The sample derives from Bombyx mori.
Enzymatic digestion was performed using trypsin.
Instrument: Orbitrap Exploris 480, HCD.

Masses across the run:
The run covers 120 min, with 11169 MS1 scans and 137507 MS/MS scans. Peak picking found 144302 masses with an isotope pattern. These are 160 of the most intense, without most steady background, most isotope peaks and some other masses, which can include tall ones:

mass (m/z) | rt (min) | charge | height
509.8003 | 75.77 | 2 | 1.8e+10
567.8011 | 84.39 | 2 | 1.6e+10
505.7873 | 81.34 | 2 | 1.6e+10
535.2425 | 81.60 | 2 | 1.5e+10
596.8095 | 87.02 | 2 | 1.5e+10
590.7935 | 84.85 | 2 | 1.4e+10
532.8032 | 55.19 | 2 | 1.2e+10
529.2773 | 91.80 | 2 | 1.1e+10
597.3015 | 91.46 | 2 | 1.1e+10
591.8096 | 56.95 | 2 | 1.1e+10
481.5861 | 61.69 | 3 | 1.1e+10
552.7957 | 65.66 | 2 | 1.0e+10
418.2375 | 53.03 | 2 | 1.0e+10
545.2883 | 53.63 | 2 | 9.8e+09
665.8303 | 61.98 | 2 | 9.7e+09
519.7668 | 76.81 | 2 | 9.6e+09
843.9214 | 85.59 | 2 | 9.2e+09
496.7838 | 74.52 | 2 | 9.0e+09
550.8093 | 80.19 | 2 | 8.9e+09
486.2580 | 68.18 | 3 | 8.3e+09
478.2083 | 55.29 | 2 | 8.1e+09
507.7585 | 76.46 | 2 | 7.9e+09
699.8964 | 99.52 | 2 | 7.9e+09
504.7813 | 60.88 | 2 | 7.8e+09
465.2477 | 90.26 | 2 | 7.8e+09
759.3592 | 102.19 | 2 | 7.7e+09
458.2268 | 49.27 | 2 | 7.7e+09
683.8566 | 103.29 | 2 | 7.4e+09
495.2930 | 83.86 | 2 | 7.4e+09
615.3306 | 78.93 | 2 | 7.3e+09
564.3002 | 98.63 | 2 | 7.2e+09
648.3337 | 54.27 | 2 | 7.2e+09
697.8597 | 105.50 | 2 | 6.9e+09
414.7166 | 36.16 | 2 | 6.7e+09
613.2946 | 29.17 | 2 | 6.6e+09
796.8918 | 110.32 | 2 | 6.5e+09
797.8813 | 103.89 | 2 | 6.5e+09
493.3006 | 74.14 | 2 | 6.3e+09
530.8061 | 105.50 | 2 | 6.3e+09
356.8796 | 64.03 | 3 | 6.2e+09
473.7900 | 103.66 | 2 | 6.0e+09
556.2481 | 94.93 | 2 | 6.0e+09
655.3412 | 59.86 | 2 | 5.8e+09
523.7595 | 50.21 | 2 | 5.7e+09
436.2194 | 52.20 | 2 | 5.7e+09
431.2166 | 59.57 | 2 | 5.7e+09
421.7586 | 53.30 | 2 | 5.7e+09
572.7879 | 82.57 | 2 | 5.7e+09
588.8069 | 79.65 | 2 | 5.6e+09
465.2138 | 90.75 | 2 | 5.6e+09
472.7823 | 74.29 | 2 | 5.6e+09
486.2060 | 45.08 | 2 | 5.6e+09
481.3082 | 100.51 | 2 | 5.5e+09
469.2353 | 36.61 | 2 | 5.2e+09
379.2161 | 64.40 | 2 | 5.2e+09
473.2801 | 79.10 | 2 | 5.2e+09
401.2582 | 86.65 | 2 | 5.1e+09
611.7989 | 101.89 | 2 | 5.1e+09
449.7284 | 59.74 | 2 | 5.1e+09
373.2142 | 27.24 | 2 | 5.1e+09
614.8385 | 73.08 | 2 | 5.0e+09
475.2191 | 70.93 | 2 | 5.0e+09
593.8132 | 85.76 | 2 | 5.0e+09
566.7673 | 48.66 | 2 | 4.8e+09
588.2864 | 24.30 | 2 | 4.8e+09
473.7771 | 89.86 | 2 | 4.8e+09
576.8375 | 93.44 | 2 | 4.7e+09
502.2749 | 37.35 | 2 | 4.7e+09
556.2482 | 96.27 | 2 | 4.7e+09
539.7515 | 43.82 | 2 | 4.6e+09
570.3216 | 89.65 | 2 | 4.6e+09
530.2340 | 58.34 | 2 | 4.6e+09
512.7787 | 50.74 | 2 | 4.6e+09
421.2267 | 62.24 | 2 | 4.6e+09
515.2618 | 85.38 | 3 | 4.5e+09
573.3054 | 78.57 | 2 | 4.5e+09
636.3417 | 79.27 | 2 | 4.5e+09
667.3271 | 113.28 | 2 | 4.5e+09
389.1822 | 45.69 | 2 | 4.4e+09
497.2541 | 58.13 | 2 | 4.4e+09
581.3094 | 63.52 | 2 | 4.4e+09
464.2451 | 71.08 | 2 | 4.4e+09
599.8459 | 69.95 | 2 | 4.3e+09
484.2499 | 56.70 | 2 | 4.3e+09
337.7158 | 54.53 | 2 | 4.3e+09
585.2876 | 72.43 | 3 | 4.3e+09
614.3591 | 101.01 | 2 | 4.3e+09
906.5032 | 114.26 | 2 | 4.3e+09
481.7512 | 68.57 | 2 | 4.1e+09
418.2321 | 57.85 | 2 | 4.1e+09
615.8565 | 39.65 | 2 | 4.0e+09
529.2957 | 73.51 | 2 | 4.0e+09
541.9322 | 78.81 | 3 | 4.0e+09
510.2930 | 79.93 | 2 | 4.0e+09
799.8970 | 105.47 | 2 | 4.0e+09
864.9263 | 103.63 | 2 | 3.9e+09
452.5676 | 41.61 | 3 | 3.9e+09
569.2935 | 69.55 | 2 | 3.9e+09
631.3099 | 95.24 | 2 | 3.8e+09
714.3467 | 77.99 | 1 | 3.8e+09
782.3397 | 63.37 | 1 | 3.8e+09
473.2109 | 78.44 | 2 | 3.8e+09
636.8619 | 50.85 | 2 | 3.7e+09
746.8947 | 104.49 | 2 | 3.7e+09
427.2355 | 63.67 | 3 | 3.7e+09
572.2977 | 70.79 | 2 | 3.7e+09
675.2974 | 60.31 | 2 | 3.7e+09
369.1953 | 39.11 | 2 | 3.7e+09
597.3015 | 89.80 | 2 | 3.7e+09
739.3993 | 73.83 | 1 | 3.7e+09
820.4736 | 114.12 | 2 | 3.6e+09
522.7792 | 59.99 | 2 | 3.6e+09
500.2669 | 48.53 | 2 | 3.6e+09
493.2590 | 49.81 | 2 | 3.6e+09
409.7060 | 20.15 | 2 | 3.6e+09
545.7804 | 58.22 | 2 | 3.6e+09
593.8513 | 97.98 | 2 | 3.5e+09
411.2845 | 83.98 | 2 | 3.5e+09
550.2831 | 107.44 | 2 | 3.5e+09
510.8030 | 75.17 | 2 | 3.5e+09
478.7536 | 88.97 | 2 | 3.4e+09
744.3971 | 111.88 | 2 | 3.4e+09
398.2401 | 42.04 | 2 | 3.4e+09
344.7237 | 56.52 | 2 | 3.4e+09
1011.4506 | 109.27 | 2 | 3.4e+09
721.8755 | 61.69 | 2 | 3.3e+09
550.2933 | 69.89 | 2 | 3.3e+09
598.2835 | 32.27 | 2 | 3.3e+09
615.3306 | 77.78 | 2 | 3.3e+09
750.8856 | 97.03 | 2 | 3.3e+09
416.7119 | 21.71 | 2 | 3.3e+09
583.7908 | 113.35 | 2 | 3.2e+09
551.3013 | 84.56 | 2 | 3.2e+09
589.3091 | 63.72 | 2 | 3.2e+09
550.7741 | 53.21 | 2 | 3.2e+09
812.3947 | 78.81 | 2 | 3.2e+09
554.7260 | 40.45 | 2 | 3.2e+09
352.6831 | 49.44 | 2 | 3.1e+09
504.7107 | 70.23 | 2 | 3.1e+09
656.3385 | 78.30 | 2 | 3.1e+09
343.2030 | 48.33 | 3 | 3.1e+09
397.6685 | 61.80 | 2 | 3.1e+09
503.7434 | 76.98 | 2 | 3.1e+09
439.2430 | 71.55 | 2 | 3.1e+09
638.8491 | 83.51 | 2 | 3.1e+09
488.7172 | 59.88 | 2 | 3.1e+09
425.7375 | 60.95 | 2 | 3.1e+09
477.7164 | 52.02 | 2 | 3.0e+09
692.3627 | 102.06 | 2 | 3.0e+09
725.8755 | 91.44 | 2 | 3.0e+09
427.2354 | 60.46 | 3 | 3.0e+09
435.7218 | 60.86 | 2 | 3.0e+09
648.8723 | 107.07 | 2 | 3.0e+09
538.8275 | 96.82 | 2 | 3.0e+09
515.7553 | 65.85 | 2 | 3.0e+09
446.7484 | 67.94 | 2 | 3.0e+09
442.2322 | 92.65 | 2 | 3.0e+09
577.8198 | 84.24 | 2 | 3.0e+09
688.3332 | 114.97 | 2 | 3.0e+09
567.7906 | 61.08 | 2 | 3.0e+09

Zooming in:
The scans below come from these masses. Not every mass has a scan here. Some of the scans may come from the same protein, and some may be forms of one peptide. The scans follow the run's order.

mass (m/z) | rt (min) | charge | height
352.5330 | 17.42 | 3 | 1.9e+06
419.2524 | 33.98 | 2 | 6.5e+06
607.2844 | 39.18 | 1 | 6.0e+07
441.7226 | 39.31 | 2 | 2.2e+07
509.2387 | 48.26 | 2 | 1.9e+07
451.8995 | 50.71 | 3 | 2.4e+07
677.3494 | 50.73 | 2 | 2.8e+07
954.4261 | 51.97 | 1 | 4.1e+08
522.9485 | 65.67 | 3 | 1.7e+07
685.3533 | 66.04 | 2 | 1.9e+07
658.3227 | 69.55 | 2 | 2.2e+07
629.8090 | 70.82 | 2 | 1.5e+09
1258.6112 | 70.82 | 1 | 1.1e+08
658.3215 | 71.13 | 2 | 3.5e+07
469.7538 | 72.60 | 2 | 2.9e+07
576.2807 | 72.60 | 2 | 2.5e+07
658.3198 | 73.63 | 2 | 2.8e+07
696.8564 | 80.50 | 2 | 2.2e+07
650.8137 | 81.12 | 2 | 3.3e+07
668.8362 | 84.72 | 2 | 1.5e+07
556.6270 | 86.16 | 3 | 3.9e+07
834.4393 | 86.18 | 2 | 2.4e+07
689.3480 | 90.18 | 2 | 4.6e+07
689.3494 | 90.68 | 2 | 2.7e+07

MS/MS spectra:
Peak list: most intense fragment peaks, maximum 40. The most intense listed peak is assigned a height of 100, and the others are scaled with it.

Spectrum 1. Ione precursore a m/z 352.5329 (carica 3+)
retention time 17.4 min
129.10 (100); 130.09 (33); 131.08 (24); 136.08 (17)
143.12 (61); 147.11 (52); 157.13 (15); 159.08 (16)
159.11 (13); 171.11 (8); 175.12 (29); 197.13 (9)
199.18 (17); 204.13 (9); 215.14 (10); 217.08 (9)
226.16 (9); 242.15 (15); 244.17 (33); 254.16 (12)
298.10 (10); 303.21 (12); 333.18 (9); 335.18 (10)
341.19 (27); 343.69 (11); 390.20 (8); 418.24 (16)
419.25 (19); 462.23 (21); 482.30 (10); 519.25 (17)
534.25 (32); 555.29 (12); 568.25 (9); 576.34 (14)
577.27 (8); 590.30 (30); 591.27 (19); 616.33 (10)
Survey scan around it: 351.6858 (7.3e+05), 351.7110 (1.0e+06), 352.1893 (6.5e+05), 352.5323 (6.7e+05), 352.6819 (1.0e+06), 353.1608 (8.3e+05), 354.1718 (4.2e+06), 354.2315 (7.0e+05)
Peak annotations:
- y1 +K, 147.11
- y2 +P, 244.17
- y5 +DEK, 616.33
- b2 +RP, 254.16
- b3 +S, 341.19
- b5 +VD, 555.29
- y1-H2O, 129.10
- y1-NH3, 130.09
- y2-H2O, 226.16
- y4-H2O++, 242.15
Proposed peptide: RPSVDEKPK
Probability correct: 0.99
Source protein: Pre-mRNA-processing factor 39 (A0A8R1WG01)

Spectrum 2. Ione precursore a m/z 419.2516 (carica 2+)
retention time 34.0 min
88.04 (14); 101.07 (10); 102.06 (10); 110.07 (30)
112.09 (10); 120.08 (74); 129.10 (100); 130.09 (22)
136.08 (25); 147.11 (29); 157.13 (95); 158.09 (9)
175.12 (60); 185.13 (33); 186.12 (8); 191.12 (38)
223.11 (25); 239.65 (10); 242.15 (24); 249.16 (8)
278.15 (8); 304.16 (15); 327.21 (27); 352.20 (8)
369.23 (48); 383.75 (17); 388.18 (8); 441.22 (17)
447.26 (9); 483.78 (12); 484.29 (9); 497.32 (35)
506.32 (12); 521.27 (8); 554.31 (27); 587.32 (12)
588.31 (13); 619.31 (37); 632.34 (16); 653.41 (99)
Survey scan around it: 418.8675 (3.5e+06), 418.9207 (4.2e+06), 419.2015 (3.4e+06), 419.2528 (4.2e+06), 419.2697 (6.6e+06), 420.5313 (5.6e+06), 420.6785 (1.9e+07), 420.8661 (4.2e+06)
Peak annotations:
- y1 +R, 175.12
- y2 +E, 304.16
- y3 +H, 441.22
- y4 +L, 554.31
- b2 +AL, 185.13
- y1-NH3, 158.09
- a2, 157.13
- imm E, 102.06
- imm H, 110.07
- imm R-NH3, 112.09
Proposed peptide: ALVLHER
Probability correct: 0.80
Source protein: Pre-mRNA-processing factor 39 (A0A8R1WG01), if the peptide is right
Probably mixed in: AIGVKPPR (2+, m/z 419.27): b3 242.15, y3 369.23, y4 497.32, y6 653.41

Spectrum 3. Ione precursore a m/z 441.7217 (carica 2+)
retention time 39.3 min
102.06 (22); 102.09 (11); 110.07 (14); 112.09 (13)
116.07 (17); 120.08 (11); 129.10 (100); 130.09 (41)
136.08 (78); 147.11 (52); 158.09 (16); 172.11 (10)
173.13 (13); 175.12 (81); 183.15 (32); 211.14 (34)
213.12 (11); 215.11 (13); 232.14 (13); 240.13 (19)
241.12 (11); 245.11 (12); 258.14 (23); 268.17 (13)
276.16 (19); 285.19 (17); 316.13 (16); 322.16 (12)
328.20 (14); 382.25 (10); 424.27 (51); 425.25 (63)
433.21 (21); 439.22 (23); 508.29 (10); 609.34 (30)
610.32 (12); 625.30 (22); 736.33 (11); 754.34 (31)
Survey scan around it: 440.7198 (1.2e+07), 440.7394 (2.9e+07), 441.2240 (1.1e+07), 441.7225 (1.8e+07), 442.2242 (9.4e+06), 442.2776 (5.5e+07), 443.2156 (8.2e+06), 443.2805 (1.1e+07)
Peak annotations:
- y1 +K, 147.11
- y2 +E, 276.16
- y3 +Y, 439.22
- y6 +FAD(-h2o), 754.34
- b6, 736.33
- y1-H2O, 129.10
- y1-NH3, 130.09
- y2-H2O, 258.14
- precursor-NH3++, 433.21
- internal FAD(-h2o), 316.13
- imm E, 102.06
- imm F, 120.08
- imm Y, 136.08
Proposed peptide: KFAD(-h2o)YEK
Probability correct: 0.80
Alternative assignments: KFADYE(-h2o)K (prob. 0.10)
Localization is not certain.
Source protein: Pre-mRNA-processing factor 39 (A0A8R1WG01)

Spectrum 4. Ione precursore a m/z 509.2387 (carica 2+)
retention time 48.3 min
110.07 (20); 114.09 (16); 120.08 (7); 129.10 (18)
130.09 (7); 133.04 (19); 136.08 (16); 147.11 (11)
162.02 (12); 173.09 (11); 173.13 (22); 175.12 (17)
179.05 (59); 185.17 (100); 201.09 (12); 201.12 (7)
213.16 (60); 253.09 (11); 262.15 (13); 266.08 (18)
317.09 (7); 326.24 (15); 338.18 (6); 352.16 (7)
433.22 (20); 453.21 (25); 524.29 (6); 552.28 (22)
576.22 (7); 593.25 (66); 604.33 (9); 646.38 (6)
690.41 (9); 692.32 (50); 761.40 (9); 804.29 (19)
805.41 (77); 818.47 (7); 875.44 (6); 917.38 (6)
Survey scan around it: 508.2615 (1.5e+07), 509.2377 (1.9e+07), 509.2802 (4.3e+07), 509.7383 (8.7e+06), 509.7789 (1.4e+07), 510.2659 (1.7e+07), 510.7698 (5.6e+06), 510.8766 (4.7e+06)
Peak annotations:
- y1 +C(cam), 179.05
- y2 +S, 266.08
- b2 +SI, 201.12
- b3 +H, 338.18
- b4 +D, 453.21
- b5 +V, 552.28
- a2, 173.13
- a5, 524.29
- internal HDV, 352.16
- imm H, 110.07
- imm C(cam), 133.04
Proposed peptide: SIHDVISSC(cam)
Probability correct: 0.99
Source protein: Transferrin (692564, O97158)

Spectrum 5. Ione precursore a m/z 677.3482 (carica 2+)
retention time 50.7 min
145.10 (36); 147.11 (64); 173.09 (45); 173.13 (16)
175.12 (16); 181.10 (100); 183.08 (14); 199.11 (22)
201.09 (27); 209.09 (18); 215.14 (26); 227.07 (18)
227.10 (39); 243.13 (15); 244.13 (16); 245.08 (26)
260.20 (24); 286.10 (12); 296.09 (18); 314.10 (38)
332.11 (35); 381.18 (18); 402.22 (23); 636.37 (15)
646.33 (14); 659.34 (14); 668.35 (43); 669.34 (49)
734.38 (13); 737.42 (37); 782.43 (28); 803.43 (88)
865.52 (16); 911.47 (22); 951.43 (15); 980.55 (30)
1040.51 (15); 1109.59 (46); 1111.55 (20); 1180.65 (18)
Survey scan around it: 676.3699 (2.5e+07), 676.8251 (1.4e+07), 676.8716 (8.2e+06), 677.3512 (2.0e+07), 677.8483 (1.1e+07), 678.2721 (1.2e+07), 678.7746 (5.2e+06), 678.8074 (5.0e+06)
Peak annotations:
- y1 +R, 175.12
- y7, 669.34
- y8 +L, 782.43
- y9 +E, 911.47
- y10 +E, 1040.51
- y11 +A, 1111.55
- b2 +EL, 243.13
- a2, 215.14
Proposed peptide: ELAEELGSAAHAR
Probability correct: 0.90
Source protein: Pre-mRNA-processing factor 39 (A0A8R1WG01)

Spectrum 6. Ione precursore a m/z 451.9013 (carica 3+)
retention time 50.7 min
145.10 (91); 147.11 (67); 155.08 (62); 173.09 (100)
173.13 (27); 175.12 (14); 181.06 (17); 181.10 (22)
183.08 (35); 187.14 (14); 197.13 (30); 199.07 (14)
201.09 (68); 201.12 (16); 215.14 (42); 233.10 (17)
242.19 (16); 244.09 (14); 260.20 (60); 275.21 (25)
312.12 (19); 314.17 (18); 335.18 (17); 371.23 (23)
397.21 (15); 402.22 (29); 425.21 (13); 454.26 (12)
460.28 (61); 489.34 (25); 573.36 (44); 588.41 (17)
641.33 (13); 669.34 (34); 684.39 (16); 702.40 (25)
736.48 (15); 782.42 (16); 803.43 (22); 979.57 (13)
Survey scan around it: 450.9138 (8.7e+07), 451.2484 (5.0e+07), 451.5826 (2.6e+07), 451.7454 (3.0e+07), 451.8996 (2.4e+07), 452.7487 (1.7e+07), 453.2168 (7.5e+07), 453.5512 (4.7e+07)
The same neutral mass as scan 5, in a different charge state and at about the same time. The peaks in common include that scan's y1, y7 and y8.
Peak annotations:
- y1 +R, 175.12
- y4 +AHA, 454.26
- y7 +GSA, 669.34
- y7++, 335.18
- y8 +L, 782.42
- b3 +ELA, 314.17
- b4-H2O, 425.21
- a2, 215.14
Proposed peptide: ELAEELGSAAHAR
Probability correct: 0.90
Source protein: Pre-mRNA-processing factor 39 (A0A8R1WG01)

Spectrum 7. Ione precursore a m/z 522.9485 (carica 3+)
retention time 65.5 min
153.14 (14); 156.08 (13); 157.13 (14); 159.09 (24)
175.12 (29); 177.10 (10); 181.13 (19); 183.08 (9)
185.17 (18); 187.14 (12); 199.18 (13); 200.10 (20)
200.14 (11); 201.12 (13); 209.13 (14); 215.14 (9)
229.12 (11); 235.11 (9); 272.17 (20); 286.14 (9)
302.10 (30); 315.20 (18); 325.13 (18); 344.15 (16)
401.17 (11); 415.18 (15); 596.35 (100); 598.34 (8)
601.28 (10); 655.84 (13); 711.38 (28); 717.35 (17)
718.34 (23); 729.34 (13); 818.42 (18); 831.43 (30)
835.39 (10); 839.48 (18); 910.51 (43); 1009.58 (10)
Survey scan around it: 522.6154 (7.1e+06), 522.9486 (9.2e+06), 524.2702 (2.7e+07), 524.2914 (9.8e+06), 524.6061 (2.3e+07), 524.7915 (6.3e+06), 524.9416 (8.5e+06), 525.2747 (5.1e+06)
Peak annotations:
- y1 +R, 175.12
- y2 +P, 272.17
- y5 +PLN, 596.35
- y6 +D, 711.38
- y7 +K, 839.48
- y8 +A, 910.51
- y9 +V, 1009.58
- y12++ +DDA, 655.84
- internal DAV, 286.14
- internal DDA, 302.10
- internal LDD, 344.15
- internal DDAV, 401.17
- internal ALDD, 415.18
Proposed peptide: AALDDAVAKDPLNPR selected as M+1
Probability correct: 0.99
Source protein: Pre-mRNA-processing factor 39 (A0A8R1WG01)

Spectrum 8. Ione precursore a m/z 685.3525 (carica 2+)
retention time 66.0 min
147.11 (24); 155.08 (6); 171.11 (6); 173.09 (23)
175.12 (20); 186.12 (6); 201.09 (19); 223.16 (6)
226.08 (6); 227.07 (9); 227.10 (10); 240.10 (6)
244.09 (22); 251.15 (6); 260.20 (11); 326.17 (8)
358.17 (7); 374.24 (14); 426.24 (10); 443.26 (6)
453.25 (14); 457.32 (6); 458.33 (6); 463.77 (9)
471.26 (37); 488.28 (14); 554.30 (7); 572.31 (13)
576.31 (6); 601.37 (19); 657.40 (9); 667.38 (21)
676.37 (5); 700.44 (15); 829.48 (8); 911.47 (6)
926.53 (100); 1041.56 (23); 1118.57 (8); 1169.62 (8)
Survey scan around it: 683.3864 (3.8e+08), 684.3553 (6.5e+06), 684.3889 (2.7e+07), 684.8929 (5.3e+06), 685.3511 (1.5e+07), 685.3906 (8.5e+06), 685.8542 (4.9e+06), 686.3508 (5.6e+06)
Peak annotations:
- y1 +R, 175.12
- y4 +AIE, 488.28
- y5 +I, 601.37
- y6 +V, 700.44
- y7 +E, 829.48
- y8 +P, 926.53
- y8++, 463.77
- y9 +D, 1041.56
- y10 +Q, 1169.62
- b2 +AE, 201.09
- y4-NH3, 471.26
- y10-H2O++, 576.31
- a2, 173.09
- internal PE, 227.10
- internal QD, 244.09
- internal PEV, 326.17
Proposed peptide: AEQDPEVIAIER
Probability correct: 0.99
Source protein: Pre-mRNA-processing factor 39 (A0A8R1WG01)

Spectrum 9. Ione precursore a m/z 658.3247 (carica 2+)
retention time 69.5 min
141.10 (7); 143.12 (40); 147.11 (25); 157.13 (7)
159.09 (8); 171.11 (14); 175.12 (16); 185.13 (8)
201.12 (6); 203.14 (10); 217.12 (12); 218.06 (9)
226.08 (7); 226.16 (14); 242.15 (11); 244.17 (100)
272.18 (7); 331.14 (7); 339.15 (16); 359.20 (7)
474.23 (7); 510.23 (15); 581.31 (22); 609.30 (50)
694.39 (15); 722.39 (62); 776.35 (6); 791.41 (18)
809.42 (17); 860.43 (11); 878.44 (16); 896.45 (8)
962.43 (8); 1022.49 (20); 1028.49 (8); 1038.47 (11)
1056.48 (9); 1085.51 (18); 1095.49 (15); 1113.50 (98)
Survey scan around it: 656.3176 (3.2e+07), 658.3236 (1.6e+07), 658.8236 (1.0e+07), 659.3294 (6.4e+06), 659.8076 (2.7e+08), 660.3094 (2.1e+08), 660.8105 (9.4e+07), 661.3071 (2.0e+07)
Peak annotations:
- y2 +IA, 203.14
- b2 +SI, 201.12
- b4 +H(cam)D, 510.23
- b5 +V, 609.30
- b6 +I, 722.39
- b7 +S, 809.42
- b8 +S, 896.45
- b9 +C(cam), 1056.48
- b10 +G, 1113.50
- y2-H2O, 185.13
- y3-H2O, 242.15
- b7-H2O, 791.41
- b8-H2O, 878.44
- b9-H2O, 1038.47
- b10-H2O, 1095.49
- a5, 581.31
- a6, 694.39
- a9, 1028.49
- a10, 1085.51
- internal GI-CO, 143.12
- internal GI, 171.11
- internal C(cam)G, 218.06
Proposed peptide: SIH(cam)DVISSC(cam)GIA
Probability correct: 0.30
Source protein: Transferrin (692564, O97158), if the peptide is right

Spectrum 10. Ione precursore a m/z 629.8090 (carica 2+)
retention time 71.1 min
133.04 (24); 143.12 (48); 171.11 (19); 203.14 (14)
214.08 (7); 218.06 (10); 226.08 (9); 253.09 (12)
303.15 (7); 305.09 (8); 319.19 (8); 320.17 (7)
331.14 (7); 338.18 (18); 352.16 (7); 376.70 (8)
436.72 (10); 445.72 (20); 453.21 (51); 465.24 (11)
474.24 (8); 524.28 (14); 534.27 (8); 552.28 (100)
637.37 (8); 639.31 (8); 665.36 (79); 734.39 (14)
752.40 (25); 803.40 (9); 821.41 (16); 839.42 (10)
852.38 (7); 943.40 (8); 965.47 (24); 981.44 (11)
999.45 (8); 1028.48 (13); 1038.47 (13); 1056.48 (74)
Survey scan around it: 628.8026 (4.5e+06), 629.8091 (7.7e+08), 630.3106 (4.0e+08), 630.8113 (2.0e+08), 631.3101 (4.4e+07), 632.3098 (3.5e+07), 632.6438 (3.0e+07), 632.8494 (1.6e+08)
Compared with scan 4, this peptide measures about 241.14 Da heavier. Shared peaks include scan 4's b3, b4 and b5.
Peak annotations:
- y2 +IA, 203.14
- b3 +SIH, 338.18
- b4 +D, 453.21
- b5 +V, 552.28
- b6 +I, 665.36
- b7 +S, 752.40
- b7++, 376.70
- b8 +S, 839.42
- b9 +C(cam), 999.45
- b10 +G, 1056.48
- b3-H2O, 320.17
- b5-H2O, 534.27
- b7-H2O, 734.39
- b8-H2O, 821.41
- b9-H2O, 981.44
- b10-H2O, 1038.47
- a5, 524.28
- a6, 637.37
- a10, 1028.48
- internal GI-CO, 143.12
- internal GI, 171.11
- internal C(cam)G, 218.06
- internal HD, 253.09
- internal SC(cam)G, 305.09
- internal C(cam)GI, 331.14
- internal HDV, 352.16
- internal IHDV, 465.24
- imm C(cam), 133.04
Proposed peptide: SIHDVISSC(cam)GIA
Probability correct: 0.99
Source protein: Transferrin (692564, O97158)

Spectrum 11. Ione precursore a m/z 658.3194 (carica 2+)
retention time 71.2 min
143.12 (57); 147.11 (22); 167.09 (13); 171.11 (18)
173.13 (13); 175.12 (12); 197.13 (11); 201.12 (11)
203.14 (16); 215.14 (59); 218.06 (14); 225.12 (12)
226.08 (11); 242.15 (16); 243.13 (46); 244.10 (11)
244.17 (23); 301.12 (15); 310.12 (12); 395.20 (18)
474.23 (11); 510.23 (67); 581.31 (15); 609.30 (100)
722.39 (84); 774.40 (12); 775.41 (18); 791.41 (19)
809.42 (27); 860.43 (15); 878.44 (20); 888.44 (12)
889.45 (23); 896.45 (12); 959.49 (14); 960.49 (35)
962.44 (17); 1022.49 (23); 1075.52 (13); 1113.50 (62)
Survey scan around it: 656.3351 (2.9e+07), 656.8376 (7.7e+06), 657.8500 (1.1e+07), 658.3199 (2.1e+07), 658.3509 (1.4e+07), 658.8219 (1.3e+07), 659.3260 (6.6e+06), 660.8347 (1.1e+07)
Against scan 10, this peptide measures about 57.02 Da heavier. Recurring here: that scan's y2. Shifted by that mass: scan 10's b3 to 395.20, b4 to 510.23, b5 to 609.30, b6 to 722.39, b7 to 809.42.
Peak annotations:
- y2 +IA, 203.14
- b2 +SI, 201.12
- b3 +H(cam), 395.20
- b4 +D, 510.23
- b5 +V, 609.30
- b6 +I, 722.39
- b7 +S, 809.42
- b8 +S, 896.45
- b10 +C(cam)G, 1113.50
- y3-H2O, 242.15
- b7-H2O, 791.41
- b8-H2O, 878.44
- a2, 173.13
- a5, 581.31
- internal GI-CO, 143.12
- internal GI, 171.11
- internal C(cam)G, 218.06
- internal H(cam)D, 310.12
Proposed peptide: SIH(cam)DVISSC(cam)GIA
Probability correct: 0.50
Alternative assignments: (cam)-SIHDVISSC(cam)GIA (prob. 0.20)
Localization is not certain.
Source protein: Transferrin (692564, O97158), if the peptide is right

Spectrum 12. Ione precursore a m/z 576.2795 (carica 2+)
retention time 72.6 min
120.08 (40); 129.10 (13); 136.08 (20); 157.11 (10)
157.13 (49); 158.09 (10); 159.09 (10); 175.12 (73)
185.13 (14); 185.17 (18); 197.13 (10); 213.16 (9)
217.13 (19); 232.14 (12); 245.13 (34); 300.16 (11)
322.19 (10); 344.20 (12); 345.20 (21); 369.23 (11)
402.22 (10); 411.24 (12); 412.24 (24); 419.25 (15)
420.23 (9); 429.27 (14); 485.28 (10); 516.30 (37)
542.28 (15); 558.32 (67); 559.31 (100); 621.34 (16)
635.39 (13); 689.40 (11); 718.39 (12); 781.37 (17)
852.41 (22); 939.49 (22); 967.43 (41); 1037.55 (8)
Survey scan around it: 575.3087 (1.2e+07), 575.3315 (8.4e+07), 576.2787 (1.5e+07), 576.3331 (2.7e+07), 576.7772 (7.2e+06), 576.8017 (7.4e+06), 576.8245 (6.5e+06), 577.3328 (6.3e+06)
Peak annotations:
- y1 +R, 175.12
- y2 +F, 322.19
- y5 +GLE, 621.34
- y6 +C(cam), 781.37
- y8 +DA, 967.43
- b2 +AI, 185.13
- b3 +D, 300.16
- y1-H2O, 157.11
- y1-NH3, 158.09
- a2, 157.13
- imm F, 120.08
Proposed peptide: AIDAC(cam)GLEFR
Probability correct: 0.99
Source protein: Pre-mRNA-processing factor 39 (A0A8R1WG01)

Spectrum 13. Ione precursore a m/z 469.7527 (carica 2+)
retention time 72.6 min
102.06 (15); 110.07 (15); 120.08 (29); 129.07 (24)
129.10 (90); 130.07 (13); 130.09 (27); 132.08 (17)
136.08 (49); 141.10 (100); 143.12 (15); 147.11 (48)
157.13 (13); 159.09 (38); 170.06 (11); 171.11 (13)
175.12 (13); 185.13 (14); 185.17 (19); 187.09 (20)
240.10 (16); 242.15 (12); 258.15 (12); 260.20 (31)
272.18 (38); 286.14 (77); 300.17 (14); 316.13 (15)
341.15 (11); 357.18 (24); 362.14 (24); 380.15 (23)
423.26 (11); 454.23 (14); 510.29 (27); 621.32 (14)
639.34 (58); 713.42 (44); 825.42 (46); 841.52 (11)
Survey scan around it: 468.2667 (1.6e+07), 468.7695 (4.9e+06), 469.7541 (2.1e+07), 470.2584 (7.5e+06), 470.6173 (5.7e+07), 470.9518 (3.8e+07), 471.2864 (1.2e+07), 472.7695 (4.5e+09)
Peak annotations:
- y1 +K, 147.11
- y2 +I, 260.20
- y3 +Y, 423.26
- y4 +S, 510.29
- y5 +E, 639.34
- y6 +W, 825.42
- b2 +LW, 300.17
- y1-H2O, 129.10
- y1-NH3, 130.09
- y5-H2O, 621.32
- a2, 272.18
- internal ESY-H2O, 362.14
- internal ESY, 380.15
- imm E, 102.06
- imm Y, 136.08
- imm W, 159.09
Proposed peptide: LWESYIK
Probability correct: 0.99
Source protein: Pre-mRNA-processing factor 39 (A0A8R1WG01)

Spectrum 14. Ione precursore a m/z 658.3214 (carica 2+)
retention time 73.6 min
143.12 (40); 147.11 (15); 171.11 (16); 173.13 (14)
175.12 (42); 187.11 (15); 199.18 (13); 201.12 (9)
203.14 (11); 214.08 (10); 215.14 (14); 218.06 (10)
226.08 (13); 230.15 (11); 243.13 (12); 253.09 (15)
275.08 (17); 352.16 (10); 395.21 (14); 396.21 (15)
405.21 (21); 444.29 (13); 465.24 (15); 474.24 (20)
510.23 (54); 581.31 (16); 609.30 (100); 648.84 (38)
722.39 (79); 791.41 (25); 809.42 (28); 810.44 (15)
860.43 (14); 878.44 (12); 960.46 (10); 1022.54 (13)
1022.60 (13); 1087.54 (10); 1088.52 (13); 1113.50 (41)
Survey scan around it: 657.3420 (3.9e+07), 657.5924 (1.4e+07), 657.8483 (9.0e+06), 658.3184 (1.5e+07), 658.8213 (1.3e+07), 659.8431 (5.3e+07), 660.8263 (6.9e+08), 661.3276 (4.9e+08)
Compared with scan 10, the neutral mass is about 57.02 Da heavier. The peaks in common include that scan's y2. Moved by the same mass: that scan's b3 to 395.21, b4 to 510.23, b5 to 609.30, b6 to 722.39, b7 to 809.42.
Peak annotations:
- y2 +IA, 203.14
- b2 +SI, 201.12
- b3 +H(cam), 395.21
- b4 +D, 510.23
- b5 +V, 609.30
- b6 +I, 722.39
- b7 +S, 809.42
- b7++, 405.21
- b10 +SC(cam)G, 1113.50
- b7-H2O, 791.41
- b7-H2O++, 396.21
- b8-H2O, 878.44
- a2, 173.13
- a5, 581.31
- internal GI-CO, 143.12
- internal GI, 171.11
- internal C(cam)G, 218.06
Proposed peptide: SIH(cam)DVISSC(cam)GIA
Probability correct: 0.50
Alternative assignments: (cam)-SIHDVISSC(cam)GIA (prob. 0.20)
Localization is not certain.
Source protein: Transferrin (692564, O97158), if the peptide is right

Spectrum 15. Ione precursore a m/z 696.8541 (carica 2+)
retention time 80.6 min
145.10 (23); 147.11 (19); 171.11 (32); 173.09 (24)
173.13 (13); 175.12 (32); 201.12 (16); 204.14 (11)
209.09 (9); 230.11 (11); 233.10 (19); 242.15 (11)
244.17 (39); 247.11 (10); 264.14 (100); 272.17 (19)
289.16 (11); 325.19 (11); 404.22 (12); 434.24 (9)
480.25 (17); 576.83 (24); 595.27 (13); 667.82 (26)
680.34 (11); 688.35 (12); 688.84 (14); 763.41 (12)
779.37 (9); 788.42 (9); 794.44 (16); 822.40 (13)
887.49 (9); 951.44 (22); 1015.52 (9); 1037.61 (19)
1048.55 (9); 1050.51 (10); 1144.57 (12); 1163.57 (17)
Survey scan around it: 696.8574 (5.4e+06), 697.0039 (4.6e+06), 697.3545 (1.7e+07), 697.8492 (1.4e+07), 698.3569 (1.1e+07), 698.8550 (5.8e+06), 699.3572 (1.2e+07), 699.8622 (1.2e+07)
Peak annotations:
- y1 +K, 147.11
- y3 +FE(cam), 480.25
- y4 +D, 595.27
- y6 +NL, 822.40
- y7 +E, 951.44
- y8 +V, 1050.51
- b2 +GL, 171.11
- b3 +A, 242.15
- b4-H2O, 325.19
Proposed peptide: GLATVENLDFE(cam)K
Probability correct: 0.40
Alternative assignments: GLATVENLDFEK(cam) (prob. 0.30)
Localization is not certain.
Source protein: Transferrin (692564, O97158), if the peptide is right

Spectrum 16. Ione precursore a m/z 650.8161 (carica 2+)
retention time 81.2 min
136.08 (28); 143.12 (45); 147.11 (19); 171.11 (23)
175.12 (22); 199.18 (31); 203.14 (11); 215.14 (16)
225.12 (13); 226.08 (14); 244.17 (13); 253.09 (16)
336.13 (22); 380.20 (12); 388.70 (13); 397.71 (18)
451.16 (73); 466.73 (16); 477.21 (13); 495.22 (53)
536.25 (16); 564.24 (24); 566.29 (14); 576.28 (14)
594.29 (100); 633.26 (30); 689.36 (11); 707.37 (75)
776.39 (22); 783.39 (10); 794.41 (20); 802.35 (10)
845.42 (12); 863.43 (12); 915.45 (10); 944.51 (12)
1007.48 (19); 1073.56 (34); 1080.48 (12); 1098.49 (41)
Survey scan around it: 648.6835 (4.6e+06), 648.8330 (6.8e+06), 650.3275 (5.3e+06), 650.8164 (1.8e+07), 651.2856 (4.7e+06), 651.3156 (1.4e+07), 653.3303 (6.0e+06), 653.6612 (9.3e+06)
Compared with scan 10, this peptide measures about 42.01 Da heavier. Shared peaks include that scan's y2. Moved by the same mass: scan 10's b3 to 380.20, b4 to 495.22, b5 to 594.29, b6 to 707.37, b7 to 794.41.
Peak annotations:
- y2 +IA, 203.14
- b3 +(ac)-SIH, 380.20
- b4 +D, 495.22
- b5 +V, 594.29
- b6 +I, 707.37
- b7 +S, 794.41
- b7++, 397.71
- b10 +SC(cam)G, 1098.49
- b2-H2O, 225.12
- b4-H2O, 477.21
- b5-H2O, 576.28
- b6-H2O, 689.36
- b7-H2O, 776.39
- b7-H2O++, 388.70
- b8-H2O, 863.43
- b10-H2O, 1080.48
- a2, 215.14
- a5, 566.29
- internal GI-CO, 143.12
- internal GI, 171.11
- internal HD, 253.09
Proposed peptide: (ac)-SIHDVISSC(cam)GIA
Probability correct: 0.90
Source protein: Transferrin (692564, O97158)

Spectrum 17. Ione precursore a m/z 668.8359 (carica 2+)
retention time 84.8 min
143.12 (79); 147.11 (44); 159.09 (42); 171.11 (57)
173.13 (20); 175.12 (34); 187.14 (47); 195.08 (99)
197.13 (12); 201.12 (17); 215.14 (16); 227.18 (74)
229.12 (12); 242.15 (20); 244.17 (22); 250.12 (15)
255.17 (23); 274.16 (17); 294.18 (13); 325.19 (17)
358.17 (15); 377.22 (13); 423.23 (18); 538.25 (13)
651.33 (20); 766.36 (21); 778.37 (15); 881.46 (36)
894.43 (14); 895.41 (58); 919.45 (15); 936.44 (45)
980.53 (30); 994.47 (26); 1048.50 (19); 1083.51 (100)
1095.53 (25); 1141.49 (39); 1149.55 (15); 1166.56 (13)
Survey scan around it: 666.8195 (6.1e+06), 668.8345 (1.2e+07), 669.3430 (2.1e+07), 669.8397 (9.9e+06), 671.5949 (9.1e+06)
Peak annotations:
- y1 +K, 147.11
- y3 +FE, 423.23
- y4 +D, 538.25
- y5 +L, 651.33
- y6 +N(deam), 766.36
- y7 +E, 895.41
- y8 +V, 994.47
- y9 +T, 1095.53
- y10 +A, 1166.56
- b2 +GL, 171.11
- b3 +A, 242.15
- y10-NH3, 1149.55
- b4-H2O, 325.19
- a2, 143.12
Proposed peptide: GLATVEN(deam)LDFEK
Probability correct: 0.98
Source protein: Transferrin (692564, O97158)

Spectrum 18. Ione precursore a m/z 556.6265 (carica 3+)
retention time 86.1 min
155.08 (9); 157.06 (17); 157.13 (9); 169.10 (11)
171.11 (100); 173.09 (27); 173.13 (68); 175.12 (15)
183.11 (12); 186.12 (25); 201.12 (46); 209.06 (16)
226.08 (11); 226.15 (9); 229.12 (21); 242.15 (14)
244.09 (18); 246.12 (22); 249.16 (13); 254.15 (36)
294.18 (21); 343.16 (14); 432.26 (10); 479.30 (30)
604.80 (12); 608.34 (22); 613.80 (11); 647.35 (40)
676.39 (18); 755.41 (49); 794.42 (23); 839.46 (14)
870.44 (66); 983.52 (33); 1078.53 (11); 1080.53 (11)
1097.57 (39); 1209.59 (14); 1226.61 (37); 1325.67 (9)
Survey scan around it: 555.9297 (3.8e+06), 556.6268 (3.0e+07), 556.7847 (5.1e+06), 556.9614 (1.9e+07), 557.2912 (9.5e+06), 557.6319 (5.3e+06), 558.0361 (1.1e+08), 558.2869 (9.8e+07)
Against scan 17, this peptide measures about 331.20 Da heavier. Recurring here: that scan's b2 and b3. Moved by the same mass: that scan's y6 to 1097.57 (y8 here), y7 to 1226.61 (y9 here), y8 to 1325.67 (y10 here).
Peak annotations:
- y2 +FK, 294.18
- y3 +K(cam), 479.30
- y4 +E, 608.34
- y5 +F, 755.41
- y6 +D, 870.44
- y7 +L, 983.52
- y8 +N, 1097.57
- y9 +E, 1226.61
- y9++, 613.80
- y10 +V, 1325.67
- b2 +GL, 171.11
- b3 +A, 242.15
- y8-NH3, 1080.53
- y9-NH3, 1209.59
- y9-H2O++, 604.80
- internal AT-H2O, 155.08
- internal AT, 173.09
- internal TV-CO, 173.13
- internal TV-H2O, 183.11
- internal TV, 201.12
- internal EN-H2O, 226.08
- internal VE, 229.12
- internal EN, 244.09
- internal VEN, 343.16
Proposed peptide: GLATVENLDFEK(cam)FK
Probability correct: 0.90
Source protein: Transferrin (692564, O97158)

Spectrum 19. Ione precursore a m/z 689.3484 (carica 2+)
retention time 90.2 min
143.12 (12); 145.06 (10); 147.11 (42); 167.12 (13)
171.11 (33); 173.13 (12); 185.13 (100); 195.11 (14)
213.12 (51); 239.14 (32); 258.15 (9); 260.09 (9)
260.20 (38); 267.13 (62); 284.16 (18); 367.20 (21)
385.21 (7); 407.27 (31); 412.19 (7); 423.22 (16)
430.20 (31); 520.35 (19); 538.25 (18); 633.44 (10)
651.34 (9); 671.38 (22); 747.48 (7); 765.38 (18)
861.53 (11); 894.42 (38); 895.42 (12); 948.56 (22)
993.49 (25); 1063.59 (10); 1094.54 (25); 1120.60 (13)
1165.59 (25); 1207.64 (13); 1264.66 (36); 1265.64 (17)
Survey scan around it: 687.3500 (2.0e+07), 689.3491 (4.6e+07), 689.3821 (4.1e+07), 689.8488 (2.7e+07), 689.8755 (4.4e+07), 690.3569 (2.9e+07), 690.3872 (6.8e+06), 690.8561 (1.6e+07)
Relative to scan 17, the neutral mass is about 41.02 Da heavier. Recurring here: scan 17's y1, y3, y4 and y5.
Peak annotations:
- y1 +K, 147.11
- y3 +FE, 423.22
- y4 +D, 538.25
- y5 +L, 651.34
- y6 +N, 765.38
- y7 +E, 894.42
- y8 +V, 993.49
- y9 +T, 1094.54
- y10 +A, 1165.59
- b2 +(ac)-GL, 213.12
- b3 +A, 284.16
- b4 +T, 385.21
- y2-H2O, 258.15
- b2-H2O, 195.11
- b4-H2O, 367.20
- a2, 185.13
Proposed peptide: (ac)-GLATVENLDFEK
Probability correct: 0.80
Source protein: Transferrin (692564, O97158), if the peptide is right

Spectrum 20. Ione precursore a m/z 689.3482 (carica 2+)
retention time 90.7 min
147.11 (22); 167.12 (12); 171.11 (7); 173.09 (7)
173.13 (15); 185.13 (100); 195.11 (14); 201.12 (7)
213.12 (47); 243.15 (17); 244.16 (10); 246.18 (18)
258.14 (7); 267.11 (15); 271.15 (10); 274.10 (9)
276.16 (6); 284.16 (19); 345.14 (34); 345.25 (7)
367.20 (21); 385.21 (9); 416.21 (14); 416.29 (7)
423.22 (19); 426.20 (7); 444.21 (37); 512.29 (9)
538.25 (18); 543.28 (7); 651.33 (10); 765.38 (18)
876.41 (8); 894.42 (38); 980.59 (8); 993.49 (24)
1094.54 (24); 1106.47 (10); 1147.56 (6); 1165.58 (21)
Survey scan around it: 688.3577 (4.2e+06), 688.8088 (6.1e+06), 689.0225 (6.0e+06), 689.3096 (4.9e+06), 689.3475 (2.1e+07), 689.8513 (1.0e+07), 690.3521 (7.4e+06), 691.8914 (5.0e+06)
Relative to scan 17, this peptide measures about 41.02 Da heavier. Recurring here: scan 17's y1, y3, y4 and y5.
Peak annotations:
- y1 +K, 147.11
- y2 +E, 276.16
- y3 +F, 423.22
- y4 +D, 538.25
- y5 +L, 651.33
- y6 +N, 765.38
- y7 +E, 894.42
- y8 +V, 993.49
- y9 +T, 1094.54
- y10 +A, 1165.58
- b2 +(ac)-GL, 213.12
- b3 +A, 284.16
- b4 +T, 385.21
- y2-H2O, 258.14
- y7-H2O, 876.41
- y10-H2O, 1147.56
- b2-H2O, 195.11
- b4-H2O, 367.20
- a2, 185.13
- internal AT, 173.09
- internal TV-CO, 173.13
- internal TV, 201.12
- internal TVEN, 444.21
Proposed peptide: (ac)-GLATVENLDFEK
Probability correct: 0.85
Source protein: Transferrin (692564, O97158)

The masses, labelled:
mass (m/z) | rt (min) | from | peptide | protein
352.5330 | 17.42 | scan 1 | RPSVDEKPK | Pre-mRNA-processing factor 39 (A0A8R1WG01)
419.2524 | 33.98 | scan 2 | ALVLHER (uncertain) | Pre-mRNA-processing factor 39 (A0A8R1WG01), if the peptide is right
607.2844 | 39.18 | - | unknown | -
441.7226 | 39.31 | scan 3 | KFAD(-h2o)YEK (site uncertain) | Pre-mRNA-processing factor 39 (A0A8R1WG01)
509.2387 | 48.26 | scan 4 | SIHDVISSC(cam) | Transferrin (O97158)
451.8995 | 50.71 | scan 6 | ELAEELGSAAHAR | Pre-mRNA-processing factor 39 (A0A8R1WG01)
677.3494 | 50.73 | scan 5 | ELAEELGSAAHAR | Pre-mRNA-processing factor 39 (A0A8R1WG01)
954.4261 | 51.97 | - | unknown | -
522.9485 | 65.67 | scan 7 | AALDDAVAKDPLNPR selected as M+1 | Pre-mRNA-processing factor 39 (A0A8R1WG01)
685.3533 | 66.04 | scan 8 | AEQDPEVIAIER | Pre-mRNA-processing factor 39 (A0A8R1WG01)
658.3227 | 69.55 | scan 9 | SIH(cam)DVISSC(cam)GIA (only a guess) | Transferrin (O97158), if the peptide is right
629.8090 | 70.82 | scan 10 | SIHDVISSC(cam)GIA | Transferrin (O97158)
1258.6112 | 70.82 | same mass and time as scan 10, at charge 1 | SIHDVISSC(cam)GIA | Transferrin (O97158)
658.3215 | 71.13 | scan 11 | SIH(cam)DVISSC(cam)GIA (uncertain) | Transferrin (O97158), if the peptide is right
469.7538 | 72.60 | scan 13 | LWESYIK | Pre-mRNA-processing factor 39 (A0A8R1WG01)
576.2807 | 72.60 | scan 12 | AIDAC(cam)GLEFR | Pre-mRNA-processing factor 39 (A0A8R1WG01)
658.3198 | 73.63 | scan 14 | SIH(cam)DVISSC(cam)GIA (uncertain) | Transferrin (O97158), if the peptide is right
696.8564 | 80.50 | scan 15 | GLATVENLDFE(cam)K (only a guess) | Transferrin (O97158), if the peptide is right
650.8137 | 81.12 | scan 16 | (ac)-SIHDVISSC(cam)GIA | Transferrin (O97158)
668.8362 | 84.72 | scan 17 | GLATVEN(deam)LDFEK | Transferrin (O97158)
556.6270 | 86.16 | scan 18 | GLATVENLDFEK(cam)FK | Transferrin (O97158)
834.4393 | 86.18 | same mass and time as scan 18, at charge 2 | GLATVENLDFEK(cam)FK | Transferrin (O97158)
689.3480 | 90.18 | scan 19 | (ac)-GLATVENLDFEK (uncertain) | Transferrin (O97158), if the peptide is right
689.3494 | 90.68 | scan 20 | (ac)-GLATVENLDFEK | Transferrin (O97158)

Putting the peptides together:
- Scans 1, 3, 5, 6, 7, 8, 12 and 13: 7 peptides of Pre-mRNA-processing factor 39 (A0A8R1WG01). These scans cover residues 312-320, 380-386, 437-446, 450-456, 638-649, 757-771 and 818-830 of its 927 residues. Scan 2 may belong here too.
- Scans 4, 10, 16, 17, 18 and 20: 4 peptides of Transferrin (692564, O97158). These scans cover residues 656-681 of its 681 residues. Scans 9, 11, 14, 15 and 19 may belong here too.